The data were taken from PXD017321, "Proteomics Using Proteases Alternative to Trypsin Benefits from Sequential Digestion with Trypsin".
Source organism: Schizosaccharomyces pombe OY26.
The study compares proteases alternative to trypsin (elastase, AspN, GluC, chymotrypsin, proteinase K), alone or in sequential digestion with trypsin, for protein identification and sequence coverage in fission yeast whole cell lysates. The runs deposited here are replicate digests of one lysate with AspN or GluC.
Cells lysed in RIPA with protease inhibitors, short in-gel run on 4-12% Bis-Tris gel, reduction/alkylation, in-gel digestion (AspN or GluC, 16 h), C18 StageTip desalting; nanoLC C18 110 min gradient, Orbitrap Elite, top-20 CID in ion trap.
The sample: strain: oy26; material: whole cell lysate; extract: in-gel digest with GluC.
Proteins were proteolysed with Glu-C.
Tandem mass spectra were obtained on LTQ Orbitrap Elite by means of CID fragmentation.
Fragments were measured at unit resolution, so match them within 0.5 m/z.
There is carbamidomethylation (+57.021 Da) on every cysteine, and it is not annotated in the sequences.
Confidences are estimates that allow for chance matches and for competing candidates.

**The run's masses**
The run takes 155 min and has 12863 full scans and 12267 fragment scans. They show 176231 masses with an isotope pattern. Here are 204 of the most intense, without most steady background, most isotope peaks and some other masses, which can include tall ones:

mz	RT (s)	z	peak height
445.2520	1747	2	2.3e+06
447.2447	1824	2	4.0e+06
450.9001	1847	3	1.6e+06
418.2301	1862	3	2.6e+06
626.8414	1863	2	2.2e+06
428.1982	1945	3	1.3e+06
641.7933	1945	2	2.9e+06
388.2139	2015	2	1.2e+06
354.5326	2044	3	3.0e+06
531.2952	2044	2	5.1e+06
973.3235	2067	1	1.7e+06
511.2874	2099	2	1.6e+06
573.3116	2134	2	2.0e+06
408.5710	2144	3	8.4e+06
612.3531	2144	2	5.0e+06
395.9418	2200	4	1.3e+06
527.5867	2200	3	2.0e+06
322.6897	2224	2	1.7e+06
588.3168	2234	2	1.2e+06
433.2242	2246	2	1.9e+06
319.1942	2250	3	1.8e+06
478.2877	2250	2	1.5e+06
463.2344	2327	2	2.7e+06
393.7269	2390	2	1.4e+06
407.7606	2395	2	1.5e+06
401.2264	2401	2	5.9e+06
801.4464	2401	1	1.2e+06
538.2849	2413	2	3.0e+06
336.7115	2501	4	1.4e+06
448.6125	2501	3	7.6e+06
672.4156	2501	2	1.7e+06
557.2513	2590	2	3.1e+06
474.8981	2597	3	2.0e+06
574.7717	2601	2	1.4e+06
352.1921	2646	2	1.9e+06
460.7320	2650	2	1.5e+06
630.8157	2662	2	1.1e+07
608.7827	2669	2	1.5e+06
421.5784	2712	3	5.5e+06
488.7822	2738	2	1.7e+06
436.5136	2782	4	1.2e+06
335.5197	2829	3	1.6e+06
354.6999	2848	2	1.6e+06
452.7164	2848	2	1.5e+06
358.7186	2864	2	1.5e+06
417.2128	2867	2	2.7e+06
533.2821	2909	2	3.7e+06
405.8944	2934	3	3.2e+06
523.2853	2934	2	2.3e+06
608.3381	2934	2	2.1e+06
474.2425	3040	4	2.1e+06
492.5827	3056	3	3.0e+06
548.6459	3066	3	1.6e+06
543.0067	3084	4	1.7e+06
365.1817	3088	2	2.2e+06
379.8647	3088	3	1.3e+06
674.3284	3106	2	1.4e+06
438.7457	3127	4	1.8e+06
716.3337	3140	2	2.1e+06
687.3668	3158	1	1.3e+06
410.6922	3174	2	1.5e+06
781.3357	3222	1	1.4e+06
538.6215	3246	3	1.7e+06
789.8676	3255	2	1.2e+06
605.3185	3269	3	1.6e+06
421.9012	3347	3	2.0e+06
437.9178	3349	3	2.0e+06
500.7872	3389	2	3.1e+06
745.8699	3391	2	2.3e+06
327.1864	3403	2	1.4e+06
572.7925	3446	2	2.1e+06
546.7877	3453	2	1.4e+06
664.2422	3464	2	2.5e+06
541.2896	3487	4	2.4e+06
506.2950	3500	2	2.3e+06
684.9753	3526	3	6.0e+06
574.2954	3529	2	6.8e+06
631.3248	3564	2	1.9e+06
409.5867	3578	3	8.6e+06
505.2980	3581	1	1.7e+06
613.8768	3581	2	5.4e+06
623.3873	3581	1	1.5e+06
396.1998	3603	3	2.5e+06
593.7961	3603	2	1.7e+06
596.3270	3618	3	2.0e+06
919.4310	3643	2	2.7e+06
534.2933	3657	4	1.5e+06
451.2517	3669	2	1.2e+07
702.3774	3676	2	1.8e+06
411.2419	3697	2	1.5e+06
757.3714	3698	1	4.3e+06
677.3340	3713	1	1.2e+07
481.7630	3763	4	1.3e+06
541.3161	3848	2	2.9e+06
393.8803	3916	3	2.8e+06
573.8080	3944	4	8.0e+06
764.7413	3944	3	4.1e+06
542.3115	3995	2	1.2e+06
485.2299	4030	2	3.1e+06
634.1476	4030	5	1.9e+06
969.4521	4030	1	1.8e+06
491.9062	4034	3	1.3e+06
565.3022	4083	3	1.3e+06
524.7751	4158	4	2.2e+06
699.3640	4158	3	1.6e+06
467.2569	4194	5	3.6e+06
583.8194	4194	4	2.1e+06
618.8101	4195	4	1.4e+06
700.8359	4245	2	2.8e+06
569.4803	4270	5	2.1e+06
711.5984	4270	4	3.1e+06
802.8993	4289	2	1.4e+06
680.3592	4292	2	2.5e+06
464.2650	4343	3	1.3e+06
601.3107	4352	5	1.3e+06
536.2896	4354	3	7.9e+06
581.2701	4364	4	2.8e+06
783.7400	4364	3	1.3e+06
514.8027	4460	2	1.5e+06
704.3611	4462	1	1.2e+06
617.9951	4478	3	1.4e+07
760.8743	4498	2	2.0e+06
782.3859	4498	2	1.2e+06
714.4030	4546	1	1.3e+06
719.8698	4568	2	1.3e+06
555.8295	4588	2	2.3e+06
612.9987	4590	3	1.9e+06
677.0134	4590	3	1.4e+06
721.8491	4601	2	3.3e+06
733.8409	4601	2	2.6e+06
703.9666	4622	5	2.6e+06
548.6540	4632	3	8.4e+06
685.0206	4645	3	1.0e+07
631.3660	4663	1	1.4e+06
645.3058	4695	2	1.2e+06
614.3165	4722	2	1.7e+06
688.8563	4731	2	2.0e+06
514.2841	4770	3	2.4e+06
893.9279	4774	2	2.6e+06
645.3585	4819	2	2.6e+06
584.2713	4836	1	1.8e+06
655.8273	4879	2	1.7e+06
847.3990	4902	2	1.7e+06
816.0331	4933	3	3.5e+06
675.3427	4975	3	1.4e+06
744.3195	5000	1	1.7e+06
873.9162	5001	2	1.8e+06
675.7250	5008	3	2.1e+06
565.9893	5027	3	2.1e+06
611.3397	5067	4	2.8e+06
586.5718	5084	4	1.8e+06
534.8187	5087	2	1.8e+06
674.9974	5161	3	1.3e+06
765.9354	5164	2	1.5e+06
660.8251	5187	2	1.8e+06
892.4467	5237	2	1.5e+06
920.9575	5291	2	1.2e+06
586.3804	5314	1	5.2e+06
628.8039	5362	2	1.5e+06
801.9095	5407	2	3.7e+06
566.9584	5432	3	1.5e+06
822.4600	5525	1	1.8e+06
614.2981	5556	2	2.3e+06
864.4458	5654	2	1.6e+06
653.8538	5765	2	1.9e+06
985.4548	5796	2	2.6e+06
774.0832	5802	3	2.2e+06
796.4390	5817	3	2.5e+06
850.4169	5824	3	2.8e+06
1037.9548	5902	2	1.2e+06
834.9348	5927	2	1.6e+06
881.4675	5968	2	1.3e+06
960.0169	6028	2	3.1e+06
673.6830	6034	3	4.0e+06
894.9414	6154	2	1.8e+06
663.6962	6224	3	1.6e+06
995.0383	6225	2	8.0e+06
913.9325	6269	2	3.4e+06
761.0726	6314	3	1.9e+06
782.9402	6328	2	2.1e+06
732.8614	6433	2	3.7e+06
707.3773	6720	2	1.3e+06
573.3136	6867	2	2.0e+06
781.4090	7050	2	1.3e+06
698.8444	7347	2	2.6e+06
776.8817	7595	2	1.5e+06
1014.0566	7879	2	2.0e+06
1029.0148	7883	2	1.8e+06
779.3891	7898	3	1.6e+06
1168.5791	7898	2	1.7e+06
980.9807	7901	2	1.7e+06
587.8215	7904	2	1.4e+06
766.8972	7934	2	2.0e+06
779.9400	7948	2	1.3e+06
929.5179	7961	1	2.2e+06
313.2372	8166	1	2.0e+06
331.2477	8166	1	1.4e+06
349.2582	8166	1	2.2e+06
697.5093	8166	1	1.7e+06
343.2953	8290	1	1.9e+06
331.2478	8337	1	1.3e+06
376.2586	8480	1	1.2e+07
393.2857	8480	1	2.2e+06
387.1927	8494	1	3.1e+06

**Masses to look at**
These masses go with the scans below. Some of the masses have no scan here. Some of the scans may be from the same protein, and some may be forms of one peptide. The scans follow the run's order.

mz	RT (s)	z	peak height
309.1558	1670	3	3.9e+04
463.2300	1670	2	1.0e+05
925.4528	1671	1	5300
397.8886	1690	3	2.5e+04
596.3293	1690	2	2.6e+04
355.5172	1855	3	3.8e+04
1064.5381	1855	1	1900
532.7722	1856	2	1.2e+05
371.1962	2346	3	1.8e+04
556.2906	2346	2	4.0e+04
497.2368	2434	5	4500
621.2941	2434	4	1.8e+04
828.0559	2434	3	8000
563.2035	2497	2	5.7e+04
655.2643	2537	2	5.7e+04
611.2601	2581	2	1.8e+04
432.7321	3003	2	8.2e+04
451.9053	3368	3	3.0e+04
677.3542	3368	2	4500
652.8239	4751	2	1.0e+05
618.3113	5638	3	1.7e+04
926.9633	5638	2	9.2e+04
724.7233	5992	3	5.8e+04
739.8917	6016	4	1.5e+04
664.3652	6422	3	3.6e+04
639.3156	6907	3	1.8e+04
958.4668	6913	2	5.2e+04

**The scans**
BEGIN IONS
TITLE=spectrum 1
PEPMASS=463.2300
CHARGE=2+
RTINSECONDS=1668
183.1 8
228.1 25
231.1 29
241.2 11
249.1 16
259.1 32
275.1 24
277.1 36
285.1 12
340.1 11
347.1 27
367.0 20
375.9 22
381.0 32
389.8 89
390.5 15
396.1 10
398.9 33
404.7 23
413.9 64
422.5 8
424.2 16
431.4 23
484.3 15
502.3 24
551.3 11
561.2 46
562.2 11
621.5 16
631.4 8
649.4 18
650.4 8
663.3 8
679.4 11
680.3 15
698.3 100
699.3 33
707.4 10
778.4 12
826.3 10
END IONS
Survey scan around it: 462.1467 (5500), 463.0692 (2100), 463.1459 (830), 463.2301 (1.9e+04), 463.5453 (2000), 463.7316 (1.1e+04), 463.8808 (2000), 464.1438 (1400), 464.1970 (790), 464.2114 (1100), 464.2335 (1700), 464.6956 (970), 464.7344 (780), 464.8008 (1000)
Fragment annotation:
277.1 → y2 +EE
424.2 → y3 +F
561.2 → y4 +H
698.3 → y5 +H
826.3 → y6 +K
413.9 → y6++
228.1 → b2 +VK
502.3 → b4 +HH
649.4 → b5 +F
778.4 → b6 +E
389.8 → b6++
259.1 → y2-H2O
680.3 → y5-H2O
347.1 → b3-H2O
484.3 → b4-H2O
631.4 → b5-H2O
562.2 → y4 M+1
650.4 → b5 M+1
699.3 → y5 M+1
Best match: VKHHFEE
Reliability: very high
From: Cytochrome b-c1 complex subunit 6 (qcr6, O42932)

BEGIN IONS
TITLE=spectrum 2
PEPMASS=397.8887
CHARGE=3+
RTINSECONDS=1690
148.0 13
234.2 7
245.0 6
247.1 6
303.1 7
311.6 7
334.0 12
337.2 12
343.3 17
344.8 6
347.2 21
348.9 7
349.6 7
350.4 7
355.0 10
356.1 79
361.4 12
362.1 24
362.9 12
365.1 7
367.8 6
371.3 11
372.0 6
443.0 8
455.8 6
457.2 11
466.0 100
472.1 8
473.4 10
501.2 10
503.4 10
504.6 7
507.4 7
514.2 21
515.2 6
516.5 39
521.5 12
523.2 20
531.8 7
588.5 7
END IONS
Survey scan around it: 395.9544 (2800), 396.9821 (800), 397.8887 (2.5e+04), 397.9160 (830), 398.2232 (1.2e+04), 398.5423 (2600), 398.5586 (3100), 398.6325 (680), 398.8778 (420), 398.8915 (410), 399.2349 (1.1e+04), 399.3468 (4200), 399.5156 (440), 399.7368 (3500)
Fragment annotation:
148.0 → y1 +E
247.1 → y2 +V
503.4 → y4 +KK
466.0 → y8++
516.5 → y9++ +T
473.4 → b8++
523.2 → b9++ +V
472.1 → b4-NH3
234.2 → a2
Best match: CTARVTKKVE
Reliability: very high
From: Cytochrome b-c1 complex subunit 6 (qcr6, O42932)

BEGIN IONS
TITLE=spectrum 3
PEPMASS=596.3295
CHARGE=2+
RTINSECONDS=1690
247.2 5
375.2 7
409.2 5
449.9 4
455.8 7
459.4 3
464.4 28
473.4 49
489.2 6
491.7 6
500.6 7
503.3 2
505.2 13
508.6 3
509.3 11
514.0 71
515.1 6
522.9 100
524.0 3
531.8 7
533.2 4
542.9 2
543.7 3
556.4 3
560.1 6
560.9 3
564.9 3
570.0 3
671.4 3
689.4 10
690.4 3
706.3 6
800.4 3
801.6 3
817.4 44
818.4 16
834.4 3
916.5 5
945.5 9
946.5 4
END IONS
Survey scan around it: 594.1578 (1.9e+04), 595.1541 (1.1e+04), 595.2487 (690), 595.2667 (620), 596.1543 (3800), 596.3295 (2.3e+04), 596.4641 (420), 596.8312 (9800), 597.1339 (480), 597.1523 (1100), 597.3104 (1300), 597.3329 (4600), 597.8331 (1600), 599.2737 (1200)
The same neutral mass as scan 2, in a different charge state and at about the same time. Shared peaks include that scan's b8++, b9++, y2 and y4.
Fragment annotation:
247.2 → y2 +VE
375.2 → y3 +K
503.3 → y4 +K
489.2 → b4
689.4 → b6 +VT
817.4 → b7 +K
945.5 → b8 +K
473.4 → b8++
522.9 → b9++ +V
671.4 → b6-H2O
800.4 → b7-NH3
464.4 → b8-H2O++
514.0 → b9-H2O++
690.4 → b6 M+1
818.4 → b7 M+1
946.5 → b8 M+1
Best match: CTARVTKKVE
Reliability: very high
From: Cytochrome b-c1 complex subunit 6 (qcr6, O42932)

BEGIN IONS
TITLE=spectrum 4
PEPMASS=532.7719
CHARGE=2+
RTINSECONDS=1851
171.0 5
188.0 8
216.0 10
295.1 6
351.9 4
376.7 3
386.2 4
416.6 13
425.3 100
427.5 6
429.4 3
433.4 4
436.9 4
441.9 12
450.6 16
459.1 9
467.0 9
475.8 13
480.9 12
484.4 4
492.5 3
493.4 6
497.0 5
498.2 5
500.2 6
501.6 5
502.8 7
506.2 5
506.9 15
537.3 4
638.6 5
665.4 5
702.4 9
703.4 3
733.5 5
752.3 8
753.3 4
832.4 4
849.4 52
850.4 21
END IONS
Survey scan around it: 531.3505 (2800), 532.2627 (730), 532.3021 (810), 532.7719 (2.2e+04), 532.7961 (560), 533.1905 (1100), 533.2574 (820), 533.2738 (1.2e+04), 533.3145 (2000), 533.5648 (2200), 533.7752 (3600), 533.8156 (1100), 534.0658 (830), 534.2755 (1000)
Fragment annotation:
537.3 → y4
665.4 → y5 +K
752.3 → y6 +S
849.4 → y7 +P
425.3 → y7++
475.8 → y8++ +T
216.0 → b2 +NT
832.4 → y7-NH3
188.0 → a2
500.2 → a5
850.4 → y7 M+1
Best match: NTPSKKNFE
Reliability: very high
From: Cytochrome b-c1 complex subunit 6 (qcr6, O42932)

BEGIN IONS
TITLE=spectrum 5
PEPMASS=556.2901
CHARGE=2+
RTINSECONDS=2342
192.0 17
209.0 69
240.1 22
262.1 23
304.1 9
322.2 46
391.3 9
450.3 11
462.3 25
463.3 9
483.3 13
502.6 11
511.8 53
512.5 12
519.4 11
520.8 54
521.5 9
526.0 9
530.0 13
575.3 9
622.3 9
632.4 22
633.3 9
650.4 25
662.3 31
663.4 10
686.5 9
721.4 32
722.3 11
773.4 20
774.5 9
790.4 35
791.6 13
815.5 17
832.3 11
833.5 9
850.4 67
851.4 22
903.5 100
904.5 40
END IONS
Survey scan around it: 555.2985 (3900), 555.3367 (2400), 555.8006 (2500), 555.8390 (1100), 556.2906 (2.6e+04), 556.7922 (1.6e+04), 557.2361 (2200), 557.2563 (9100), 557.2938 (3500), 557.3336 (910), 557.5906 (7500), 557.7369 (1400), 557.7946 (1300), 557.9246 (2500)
Fragment annotation:
262.1 → y2 +KD
391.3 → y3 +E
462.3 → y4 +A
575.3 → y5 +I
662.3 → y6 +S
790.4 → y7 +Q
903.5 → y8 +L
520.8 → y9++ +H
209.0 → b2 +AH
322.2 → b3 +L
450.3 → b4 +Q
650.4 → b6 +SI
721.4 → b7 +A
850.4 → b8 +E
773.4 → y7-NH3
304.1 → b3-H2O
632.4 → b6-H2O
832.3 → b8-H2O
463.3 → y4 M+1
663.4 → y6 M+1
722.3 → b7 M+1
774.5 → y7-NH3 M+1
791.6 → y7 M+1
851.4 → b8 M+1
904.5 → y8 M+1
Best match: AHLQSIAEKD
Reliability: very high
From: Probable proteasome subunit alpha type-1 (SPBC646.16, O94517)

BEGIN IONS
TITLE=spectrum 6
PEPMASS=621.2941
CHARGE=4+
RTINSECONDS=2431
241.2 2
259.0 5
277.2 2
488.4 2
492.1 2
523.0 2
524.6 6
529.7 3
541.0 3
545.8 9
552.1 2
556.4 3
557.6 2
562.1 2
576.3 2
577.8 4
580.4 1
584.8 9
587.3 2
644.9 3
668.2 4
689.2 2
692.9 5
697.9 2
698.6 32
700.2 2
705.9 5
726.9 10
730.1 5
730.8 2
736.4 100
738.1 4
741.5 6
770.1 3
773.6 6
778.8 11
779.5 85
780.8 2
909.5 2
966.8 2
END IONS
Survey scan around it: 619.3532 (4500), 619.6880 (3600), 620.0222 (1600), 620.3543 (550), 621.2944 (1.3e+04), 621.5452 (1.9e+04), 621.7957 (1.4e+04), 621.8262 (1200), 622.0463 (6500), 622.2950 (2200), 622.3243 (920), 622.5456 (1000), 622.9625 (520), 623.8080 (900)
Fragment annotation:
909.5 → b16++
698.6 → b18+++ +DC
736.4 → b19+++ +I
779.5 → b20+++ +E
259.0 → y2-H2O
Best match: CTARVTKKVEQGDKSEDCIEE
Reliability: high
From: Cytochrome b-c1 complex subunit 6 (qcr6, O42932)

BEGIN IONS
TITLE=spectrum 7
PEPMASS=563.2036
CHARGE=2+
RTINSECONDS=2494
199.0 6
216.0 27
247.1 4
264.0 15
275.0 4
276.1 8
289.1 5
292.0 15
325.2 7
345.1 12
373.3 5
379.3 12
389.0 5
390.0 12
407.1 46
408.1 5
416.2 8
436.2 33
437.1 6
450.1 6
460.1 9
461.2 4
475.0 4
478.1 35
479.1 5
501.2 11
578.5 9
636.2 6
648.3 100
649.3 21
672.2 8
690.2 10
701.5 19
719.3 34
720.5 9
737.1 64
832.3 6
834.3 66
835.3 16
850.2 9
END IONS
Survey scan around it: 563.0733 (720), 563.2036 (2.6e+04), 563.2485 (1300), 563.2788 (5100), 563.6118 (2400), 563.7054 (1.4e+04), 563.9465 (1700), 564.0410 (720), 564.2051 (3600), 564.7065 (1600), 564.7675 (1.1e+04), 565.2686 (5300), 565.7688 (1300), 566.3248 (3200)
Fragment annotation:
436.2 → y3 +CKE
648.3 → y5 +PD
719.3 → y6 +A
834.3 → y7 +D
292.0 → b2 +CM
407.1 → b3 +D
478.1 → b4 +A
690.2 → b6 +PD
850.2 → b7 +C
275.0 → b2-NH3
389.0 → b3-H2O
390.0 → b3-NH3
460.1 → b4-H2O
672.2 → b6-H2O
832.3 → b7-H2O
264.0 → a2
450.1 → a4
276.1 → y2 or y4++
408.1 → b3 M+1
437.1 → y3 M+1
479.1 → b4 M+1
649.3 → y5 M+1
835.3 → y7 M+1
Best match: CMDAPDCKE
Reliability: very high
From: Cytochrome b-c1 complex subunit 6 (qcr6, O42932)

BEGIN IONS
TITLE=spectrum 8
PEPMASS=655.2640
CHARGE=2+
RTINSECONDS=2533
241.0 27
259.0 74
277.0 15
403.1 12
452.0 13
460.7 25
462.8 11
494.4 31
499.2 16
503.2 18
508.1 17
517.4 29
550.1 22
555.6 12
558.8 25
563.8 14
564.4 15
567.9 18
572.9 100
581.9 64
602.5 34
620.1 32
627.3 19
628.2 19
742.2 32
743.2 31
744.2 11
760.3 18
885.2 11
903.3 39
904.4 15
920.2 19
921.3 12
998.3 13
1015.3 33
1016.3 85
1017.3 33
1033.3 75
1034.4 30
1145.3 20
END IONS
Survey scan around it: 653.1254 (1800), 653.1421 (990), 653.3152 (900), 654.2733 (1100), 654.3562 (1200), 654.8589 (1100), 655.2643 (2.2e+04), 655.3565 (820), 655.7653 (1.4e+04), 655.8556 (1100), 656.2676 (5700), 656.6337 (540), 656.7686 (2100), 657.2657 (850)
Fragment annotation:
277.0 → y2 +EE
550.1 → y4 +CI
760.3 → b7
920.2 → b8 +C
460.7 → b8++
1033.3 → b9 +I
517.4 → b9++
581.9 → b10++ +E
499.2 → b5-NH3
627.3 → b6-H2O
742.2 → b7-H2O
903.3 → b8-NH3
1015.3 → b9-H2O
1016.3 → b9-NH3
1145.3 → b10-NH3
904.4 → b8-NH3 M+1
921.3 → b8 M+1
1017.3 → b9-NH3 M+1
1034.4 → b9 M+1
Best match: QGDKSEDCIEE
Reliability: high
From: Cytochrome b-c1 complex subunit 6 (qcr6, O42932)

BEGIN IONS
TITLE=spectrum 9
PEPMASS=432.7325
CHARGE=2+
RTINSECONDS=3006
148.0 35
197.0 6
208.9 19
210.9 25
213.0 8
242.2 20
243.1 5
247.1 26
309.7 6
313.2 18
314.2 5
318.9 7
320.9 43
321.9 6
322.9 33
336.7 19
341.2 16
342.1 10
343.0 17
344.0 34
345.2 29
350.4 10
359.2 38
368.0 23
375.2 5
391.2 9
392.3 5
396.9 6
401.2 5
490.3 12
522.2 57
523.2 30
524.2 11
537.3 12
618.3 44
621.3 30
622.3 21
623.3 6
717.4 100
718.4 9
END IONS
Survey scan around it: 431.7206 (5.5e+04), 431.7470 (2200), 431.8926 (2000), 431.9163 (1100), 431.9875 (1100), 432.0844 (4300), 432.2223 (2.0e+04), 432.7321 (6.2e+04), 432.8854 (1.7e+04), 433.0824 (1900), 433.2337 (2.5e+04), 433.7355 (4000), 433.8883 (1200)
Fragment annotation:
148.0 → y1 +E
247.1 → y2 +V
375.2 → y3 +Q
490.3 → b4
618.3 → b5 +Q
309.7 → b5++
717.4 → b6 +V
359.2 → b6++
197.0 → b2-NH3
718.4 → b6 M+1
Best match: GRLYQVE
Reliability: low
From: Probable proteasome subunit alpha type-1 (SPBC646.16, O94517) (or a close relative), if the peptide is right

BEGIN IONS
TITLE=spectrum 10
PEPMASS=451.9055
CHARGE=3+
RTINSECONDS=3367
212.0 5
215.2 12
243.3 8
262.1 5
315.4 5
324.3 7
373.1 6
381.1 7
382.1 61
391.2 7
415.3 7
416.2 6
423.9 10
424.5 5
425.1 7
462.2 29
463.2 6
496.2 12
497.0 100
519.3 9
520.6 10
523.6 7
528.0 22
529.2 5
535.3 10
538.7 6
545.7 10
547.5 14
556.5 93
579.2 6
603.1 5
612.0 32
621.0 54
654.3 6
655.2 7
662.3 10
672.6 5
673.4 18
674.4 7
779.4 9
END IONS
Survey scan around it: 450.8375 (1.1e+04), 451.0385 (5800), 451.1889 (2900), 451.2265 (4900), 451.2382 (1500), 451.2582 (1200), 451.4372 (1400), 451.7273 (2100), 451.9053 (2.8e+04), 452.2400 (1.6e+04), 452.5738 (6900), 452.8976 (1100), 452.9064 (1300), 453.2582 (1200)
Against scan 5, this peptide measures about 242.13 Da heavier. Shared peaks include that scan's y2, y3, y4, y6 and y9++.
Fragment annotation:
262.1 → y2 +KD
391.2 → y3 +E
462.2 → y4 +A
662.3 → y6 +SI
520.6 → y9++ +HLQ
556.5 → y10++ +A
621.0 → y11++ +E
243.3 → b2 +IE
779.4 → b7
373.1 → y3-H2O
612.0 → y11-H2O++
215.2 → a2
463.2 → y4 M+1
Best match: IEAHLQSIAEKD
Reliability: very high
From: Probable proteasome subunit alpha type-1 (SPBC646.16, O94517)

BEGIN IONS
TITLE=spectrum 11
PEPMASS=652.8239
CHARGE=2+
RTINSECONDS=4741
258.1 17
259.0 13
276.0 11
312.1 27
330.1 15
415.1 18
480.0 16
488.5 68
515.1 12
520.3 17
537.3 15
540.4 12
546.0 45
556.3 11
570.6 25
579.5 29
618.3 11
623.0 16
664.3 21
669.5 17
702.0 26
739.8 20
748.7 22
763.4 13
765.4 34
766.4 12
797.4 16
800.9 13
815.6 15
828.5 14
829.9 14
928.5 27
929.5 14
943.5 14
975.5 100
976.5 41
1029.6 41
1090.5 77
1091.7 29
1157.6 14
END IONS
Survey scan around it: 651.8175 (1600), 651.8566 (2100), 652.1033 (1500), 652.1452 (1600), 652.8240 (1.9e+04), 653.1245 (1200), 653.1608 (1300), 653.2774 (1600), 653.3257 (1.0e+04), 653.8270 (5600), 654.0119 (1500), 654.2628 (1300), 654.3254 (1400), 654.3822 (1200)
Fragment annotation:
276.0 → y2 +QE
765.4 → y6
975.5 → y8 +PL
488.5 → y8++
1090.5 → y9 +D
546.0 → y9++
330.1 → b3 +ITD
540.4 → b5 +PL
669.5 → b6 +E
797.4 → b7 +K
928.5 → b8 +M
1029.6 → b9 +T
1157.6 → b10 +Q
579.5 → b10++
258.1 → y2-H2O
618.3 → y5-H2O
312.1 → b3-H2O
766.4 → y6 M+1
929.5 → b8 M+1
976.5 → y8 M+1
1091.7 → y9 M+1
Best match: ITDPLEKMTQE
Reliability: very high
From: Cytochrome b-c1 complex subunit 6 (qcr6, O42932)

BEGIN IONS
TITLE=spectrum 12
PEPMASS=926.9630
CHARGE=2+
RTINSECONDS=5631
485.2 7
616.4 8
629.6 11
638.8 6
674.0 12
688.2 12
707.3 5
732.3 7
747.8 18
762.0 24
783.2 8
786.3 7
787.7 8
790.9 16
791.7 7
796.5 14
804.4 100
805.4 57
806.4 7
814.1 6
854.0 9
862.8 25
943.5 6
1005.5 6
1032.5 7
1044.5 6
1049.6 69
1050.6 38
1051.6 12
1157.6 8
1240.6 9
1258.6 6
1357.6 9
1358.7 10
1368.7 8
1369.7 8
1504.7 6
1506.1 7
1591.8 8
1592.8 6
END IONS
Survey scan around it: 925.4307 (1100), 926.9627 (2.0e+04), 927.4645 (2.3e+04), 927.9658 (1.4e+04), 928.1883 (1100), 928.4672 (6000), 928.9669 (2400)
Fragment annotation:
1049.6 → y9
1368.7 → y12 +GFD
862.8 → y15++ +QAR
485.2 → b4
804.4 → b7 +GFD
688.2 → b12++
1032.5 → y9-NH3
786.3 → b7-H2O
943.5 → b8-NH3
1044.5 → b9-NH3
1157.6 → b10-NH3
1258.6 → b11-NH3
1357.6 → b12-NH3
1504.7 → b13-NH3
1591.8 → b14-NH3
805.4 → b7 M+1
1050.6 → y9 M+1
1369.7 → y12 M+1
1592.8 → b14-NH3 M+1
Best match: (+42.01)-SQARGFDRTITVFSPE
Reliability: high
From: Probable proteasome subunit alpha type-1 (SPBC646.16, O94517)

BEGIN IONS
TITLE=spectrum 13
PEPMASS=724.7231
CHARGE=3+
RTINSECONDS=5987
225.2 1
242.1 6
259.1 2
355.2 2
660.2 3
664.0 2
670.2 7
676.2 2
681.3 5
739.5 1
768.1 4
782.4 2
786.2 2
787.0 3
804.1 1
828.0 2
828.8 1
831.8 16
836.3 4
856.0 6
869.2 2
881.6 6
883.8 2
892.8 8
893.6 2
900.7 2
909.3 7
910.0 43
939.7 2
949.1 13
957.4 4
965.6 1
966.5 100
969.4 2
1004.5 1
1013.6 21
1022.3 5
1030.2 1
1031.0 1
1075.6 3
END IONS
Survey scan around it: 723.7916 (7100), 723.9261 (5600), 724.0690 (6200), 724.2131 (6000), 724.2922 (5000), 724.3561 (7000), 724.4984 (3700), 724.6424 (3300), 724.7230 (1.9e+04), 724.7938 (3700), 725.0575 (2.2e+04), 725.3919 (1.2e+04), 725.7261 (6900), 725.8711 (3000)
Fragment annotation:
1075.6 → y9
660.2 → y11++ +DK
831.8 → y14++ +VED
966.5 → y17++ +IGV
242.1 → b2 +LQ
900.7 → y16-H2O++
Best match: LQIGVVEDDKPFRVLSVEE
Reliability: high
From: Probable proteasome subunit alpha type-1 (SPBC646.16, O94517)

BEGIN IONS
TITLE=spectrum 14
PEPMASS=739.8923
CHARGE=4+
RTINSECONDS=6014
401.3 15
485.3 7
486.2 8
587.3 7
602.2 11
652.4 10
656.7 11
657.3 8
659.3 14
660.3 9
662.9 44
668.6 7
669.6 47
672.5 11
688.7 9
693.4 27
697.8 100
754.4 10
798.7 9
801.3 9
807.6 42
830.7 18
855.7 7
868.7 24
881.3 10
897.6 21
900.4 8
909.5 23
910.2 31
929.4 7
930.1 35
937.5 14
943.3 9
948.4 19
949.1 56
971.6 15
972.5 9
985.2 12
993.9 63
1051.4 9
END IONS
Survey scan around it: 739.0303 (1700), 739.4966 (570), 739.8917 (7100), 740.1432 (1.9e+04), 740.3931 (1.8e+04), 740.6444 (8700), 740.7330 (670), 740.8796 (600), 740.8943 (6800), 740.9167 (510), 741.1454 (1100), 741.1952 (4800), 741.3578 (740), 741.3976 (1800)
Fragment annotation:
602.2 → y5
659.3 → y6 +G
669.6 → y13++
807.6 → y15++ +YI
881.3 → y16++ +F
909.5 → y17++ +G
993.9 → y19++ +PA
662.9 → y19+++
971.6 → b9
486.2 → b9++
672.5 → b13++
937.5 → b27+++
587.3 → a6
972.5 → b9 M+1
Best match: IGPSLFKLDPAGFYIGYKATSAGPKQTE
Reliability: very high
From: Probable proteasome subunit alpha type-1 (SPBC646.16, O94517)

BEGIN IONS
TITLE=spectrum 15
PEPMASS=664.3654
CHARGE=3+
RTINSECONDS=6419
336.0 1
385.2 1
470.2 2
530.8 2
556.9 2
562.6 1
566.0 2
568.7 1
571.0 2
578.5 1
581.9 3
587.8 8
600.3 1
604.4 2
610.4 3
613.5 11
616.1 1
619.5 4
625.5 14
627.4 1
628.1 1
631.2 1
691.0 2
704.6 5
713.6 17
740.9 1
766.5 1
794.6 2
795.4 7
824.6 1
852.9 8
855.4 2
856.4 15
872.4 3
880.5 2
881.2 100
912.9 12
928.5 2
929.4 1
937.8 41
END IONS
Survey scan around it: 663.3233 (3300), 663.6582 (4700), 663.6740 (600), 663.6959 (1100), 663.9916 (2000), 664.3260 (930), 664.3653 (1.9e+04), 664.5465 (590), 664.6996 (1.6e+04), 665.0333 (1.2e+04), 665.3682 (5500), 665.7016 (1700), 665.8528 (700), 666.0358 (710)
Fragment annotation:
613.5 → b12++
713.6 → b14++ +SL
795.4 → b15++ +Y
881.2 → b17++ +DG
587.8 → b17+++
937.8 → b18++ +L
625.5 → b18+++
704.6 → b14-H2O++
Best match: GSKRDPTIVSALSLYDGLV
Reliability: high
From: Calcium-binding protein NCS-1 (ncs1, Q09711)

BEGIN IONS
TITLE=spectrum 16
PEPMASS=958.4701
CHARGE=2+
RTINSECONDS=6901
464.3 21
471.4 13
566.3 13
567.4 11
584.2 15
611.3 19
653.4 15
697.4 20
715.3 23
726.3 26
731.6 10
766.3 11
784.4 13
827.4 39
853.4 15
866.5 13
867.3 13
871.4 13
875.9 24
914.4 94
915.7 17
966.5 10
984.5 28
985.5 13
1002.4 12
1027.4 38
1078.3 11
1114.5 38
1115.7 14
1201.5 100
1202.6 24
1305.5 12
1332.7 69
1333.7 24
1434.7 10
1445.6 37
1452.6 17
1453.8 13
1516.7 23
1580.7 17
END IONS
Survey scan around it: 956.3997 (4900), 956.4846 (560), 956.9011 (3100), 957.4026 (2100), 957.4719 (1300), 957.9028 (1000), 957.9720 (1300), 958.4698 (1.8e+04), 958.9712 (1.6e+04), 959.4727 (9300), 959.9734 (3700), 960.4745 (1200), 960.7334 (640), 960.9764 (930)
Fragment annotation:
464.3 → y4
611.3 → y5 +F
726.3 → y6 +D
827.4 → y7 +T
914.4 → y8 +S
1027.4 → y9 +L
1114.5 → y10 +S
1201.5 → y11 +S
1332.7 → y12 +M
1445.6 → y13 +L
1516.7 → y14 +A
471.4 → b5
584.2 → b6 +L
715.3 → b7 +M
1002.4 → b10 +SSL
1305.5 → b13 +STD
1452.6 → b14 +F
1580.7 → b15 +K
566.3 → b6-H2O
697.4 → b7-H2O
784.4 → b8-H2O
871.4 → b9-H2O
984.5 → b10-H2O
1434.7 → b14-H2O
985.5 → b10-H2O M+1
1202.6 → y11 M+1
1333.7 → y12 M+1
Best match: TGIQALMSSLSTDFKSTE
Reliability: very high
From: Probable proteasome subunit alpha type-1 (SPBC646.16, O94517)

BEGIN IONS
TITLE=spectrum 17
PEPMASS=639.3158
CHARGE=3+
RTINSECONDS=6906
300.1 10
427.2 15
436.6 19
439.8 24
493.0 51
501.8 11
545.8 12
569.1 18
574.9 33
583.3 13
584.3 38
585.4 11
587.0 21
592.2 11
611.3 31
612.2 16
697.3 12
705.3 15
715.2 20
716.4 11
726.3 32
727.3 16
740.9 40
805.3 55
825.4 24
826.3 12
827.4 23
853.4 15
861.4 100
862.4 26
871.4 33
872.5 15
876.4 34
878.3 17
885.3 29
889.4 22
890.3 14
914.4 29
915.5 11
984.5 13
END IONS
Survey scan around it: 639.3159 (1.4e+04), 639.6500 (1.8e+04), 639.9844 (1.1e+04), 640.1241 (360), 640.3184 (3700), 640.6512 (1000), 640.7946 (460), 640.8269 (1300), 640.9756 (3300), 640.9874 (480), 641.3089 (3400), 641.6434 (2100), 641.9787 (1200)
The same neutral mass as scan 16, in a different charge state and at about the same time. Shared peaks include that scan's b6, y5, y6, y7 and y8.
Fragment annotation:
611.3 → y5
726.3 → y6 +D
827.4 → y7 +T
914.4 → y8 +S
584.3 → b6
889.4 → b9 +MSS
501.8 → b10++ +L
592.2 → y11-H2O++
697.3 → b7-H2O
984.5 → b10-H2O
493.0 → b10-H2O++
587.0 → b12-H2O++
825.4 → b16-H2O++
585.4 → b6 M+1
612.2 → y5 M+1
727.3 → y6 M+1
890.3 → b9 M+1
915.5 → y8 M+1
Best match: TGIQALMSSLSTDFKSTE
Reliability: high
From: Probable proteasome subunit alpha type-1 (SPBC646.16, O94517)

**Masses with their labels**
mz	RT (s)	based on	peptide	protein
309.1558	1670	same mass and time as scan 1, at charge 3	VKHHFEE	qcr6
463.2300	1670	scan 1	VKHHFEE	qcr6
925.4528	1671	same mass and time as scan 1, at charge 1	VKHHFEE	qcr6
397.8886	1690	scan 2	CTARVTKKVE	qcr6
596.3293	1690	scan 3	CTARVTKKVE	qcr6
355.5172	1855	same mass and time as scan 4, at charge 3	NTPSKKNFE	qcr6
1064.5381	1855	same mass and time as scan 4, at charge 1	NTPSKKNFE	qcr6
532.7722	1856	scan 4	NTPSKKNFE	qcr6
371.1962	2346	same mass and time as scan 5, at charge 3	AHLQSIAEKD	SPBC646.16
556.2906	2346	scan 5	AHLQSIAEKD	SPBC646.16
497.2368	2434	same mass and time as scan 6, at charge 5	CTARVTKKVEQGDKSEDCIEE	qcr6
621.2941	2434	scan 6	CTARVTKKVEQGDKSEDCIEE	qcr6
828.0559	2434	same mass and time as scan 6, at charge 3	CTARVTKKVEQGDKSEDCIEE	qcr6
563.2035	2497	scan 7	CMDAPDCKE	qcr6
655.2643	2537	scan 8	QGDKSEDCIEE	qcr6
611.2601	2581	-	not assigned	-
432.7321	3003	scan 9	GRLYQVE (uncertain)	SPBC646.16 (or a close relative), if the peptide is right
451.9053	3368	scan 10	IEAHLQSIAEKD	SPBC646.16
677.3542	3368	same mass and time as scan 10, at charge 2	IEAHLQSIAEKD	SPBC646.16
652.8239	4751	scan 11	ITDPLEKMTQE	qcr6
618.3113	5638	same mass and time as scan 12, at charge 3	(+42.01)-SQARGFDRTITVFSPE	SPBC646.16
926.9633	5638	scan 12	(+42.01)-SQARGFDRTITVFSPE	SPBC646.16
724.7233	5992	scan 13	LQIGVVEDDKPFRVLSVEE	SPBC646.16
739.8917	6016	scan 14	IGPSLFKLDPAGFYIGYKATSAGPKQTE	SPBC646.16
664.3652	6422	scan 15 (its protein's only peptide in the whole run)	GSKRDPTIVSALSLYDGLV	ncs1 (rests on one peptide)
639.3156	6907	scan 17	TGIQALMSSLSTDFKSTE	SPBC646.16
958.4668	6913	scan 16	TGIQALMSSLSTDFKSTE	SPBC646.16

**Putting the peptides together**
- Scans 1, 2, 3, 4, 6, 7, 8 and 11: 7 peptides of Cytochrome b-c1 complex subunit 6 (qcr6, O42932). These scans cover residues 33-41 and 146-193 of its 214 residues.
- Scans 5, 10, 12, 13, 14, 16 and 17: 6 peptides of Probable proteasome subunit alpha type-1 (SPBC646.16, O94517). These scans cover residues 2-17, 145-172 and 196-244 of its 244 residues. Scan 9 may belong here too.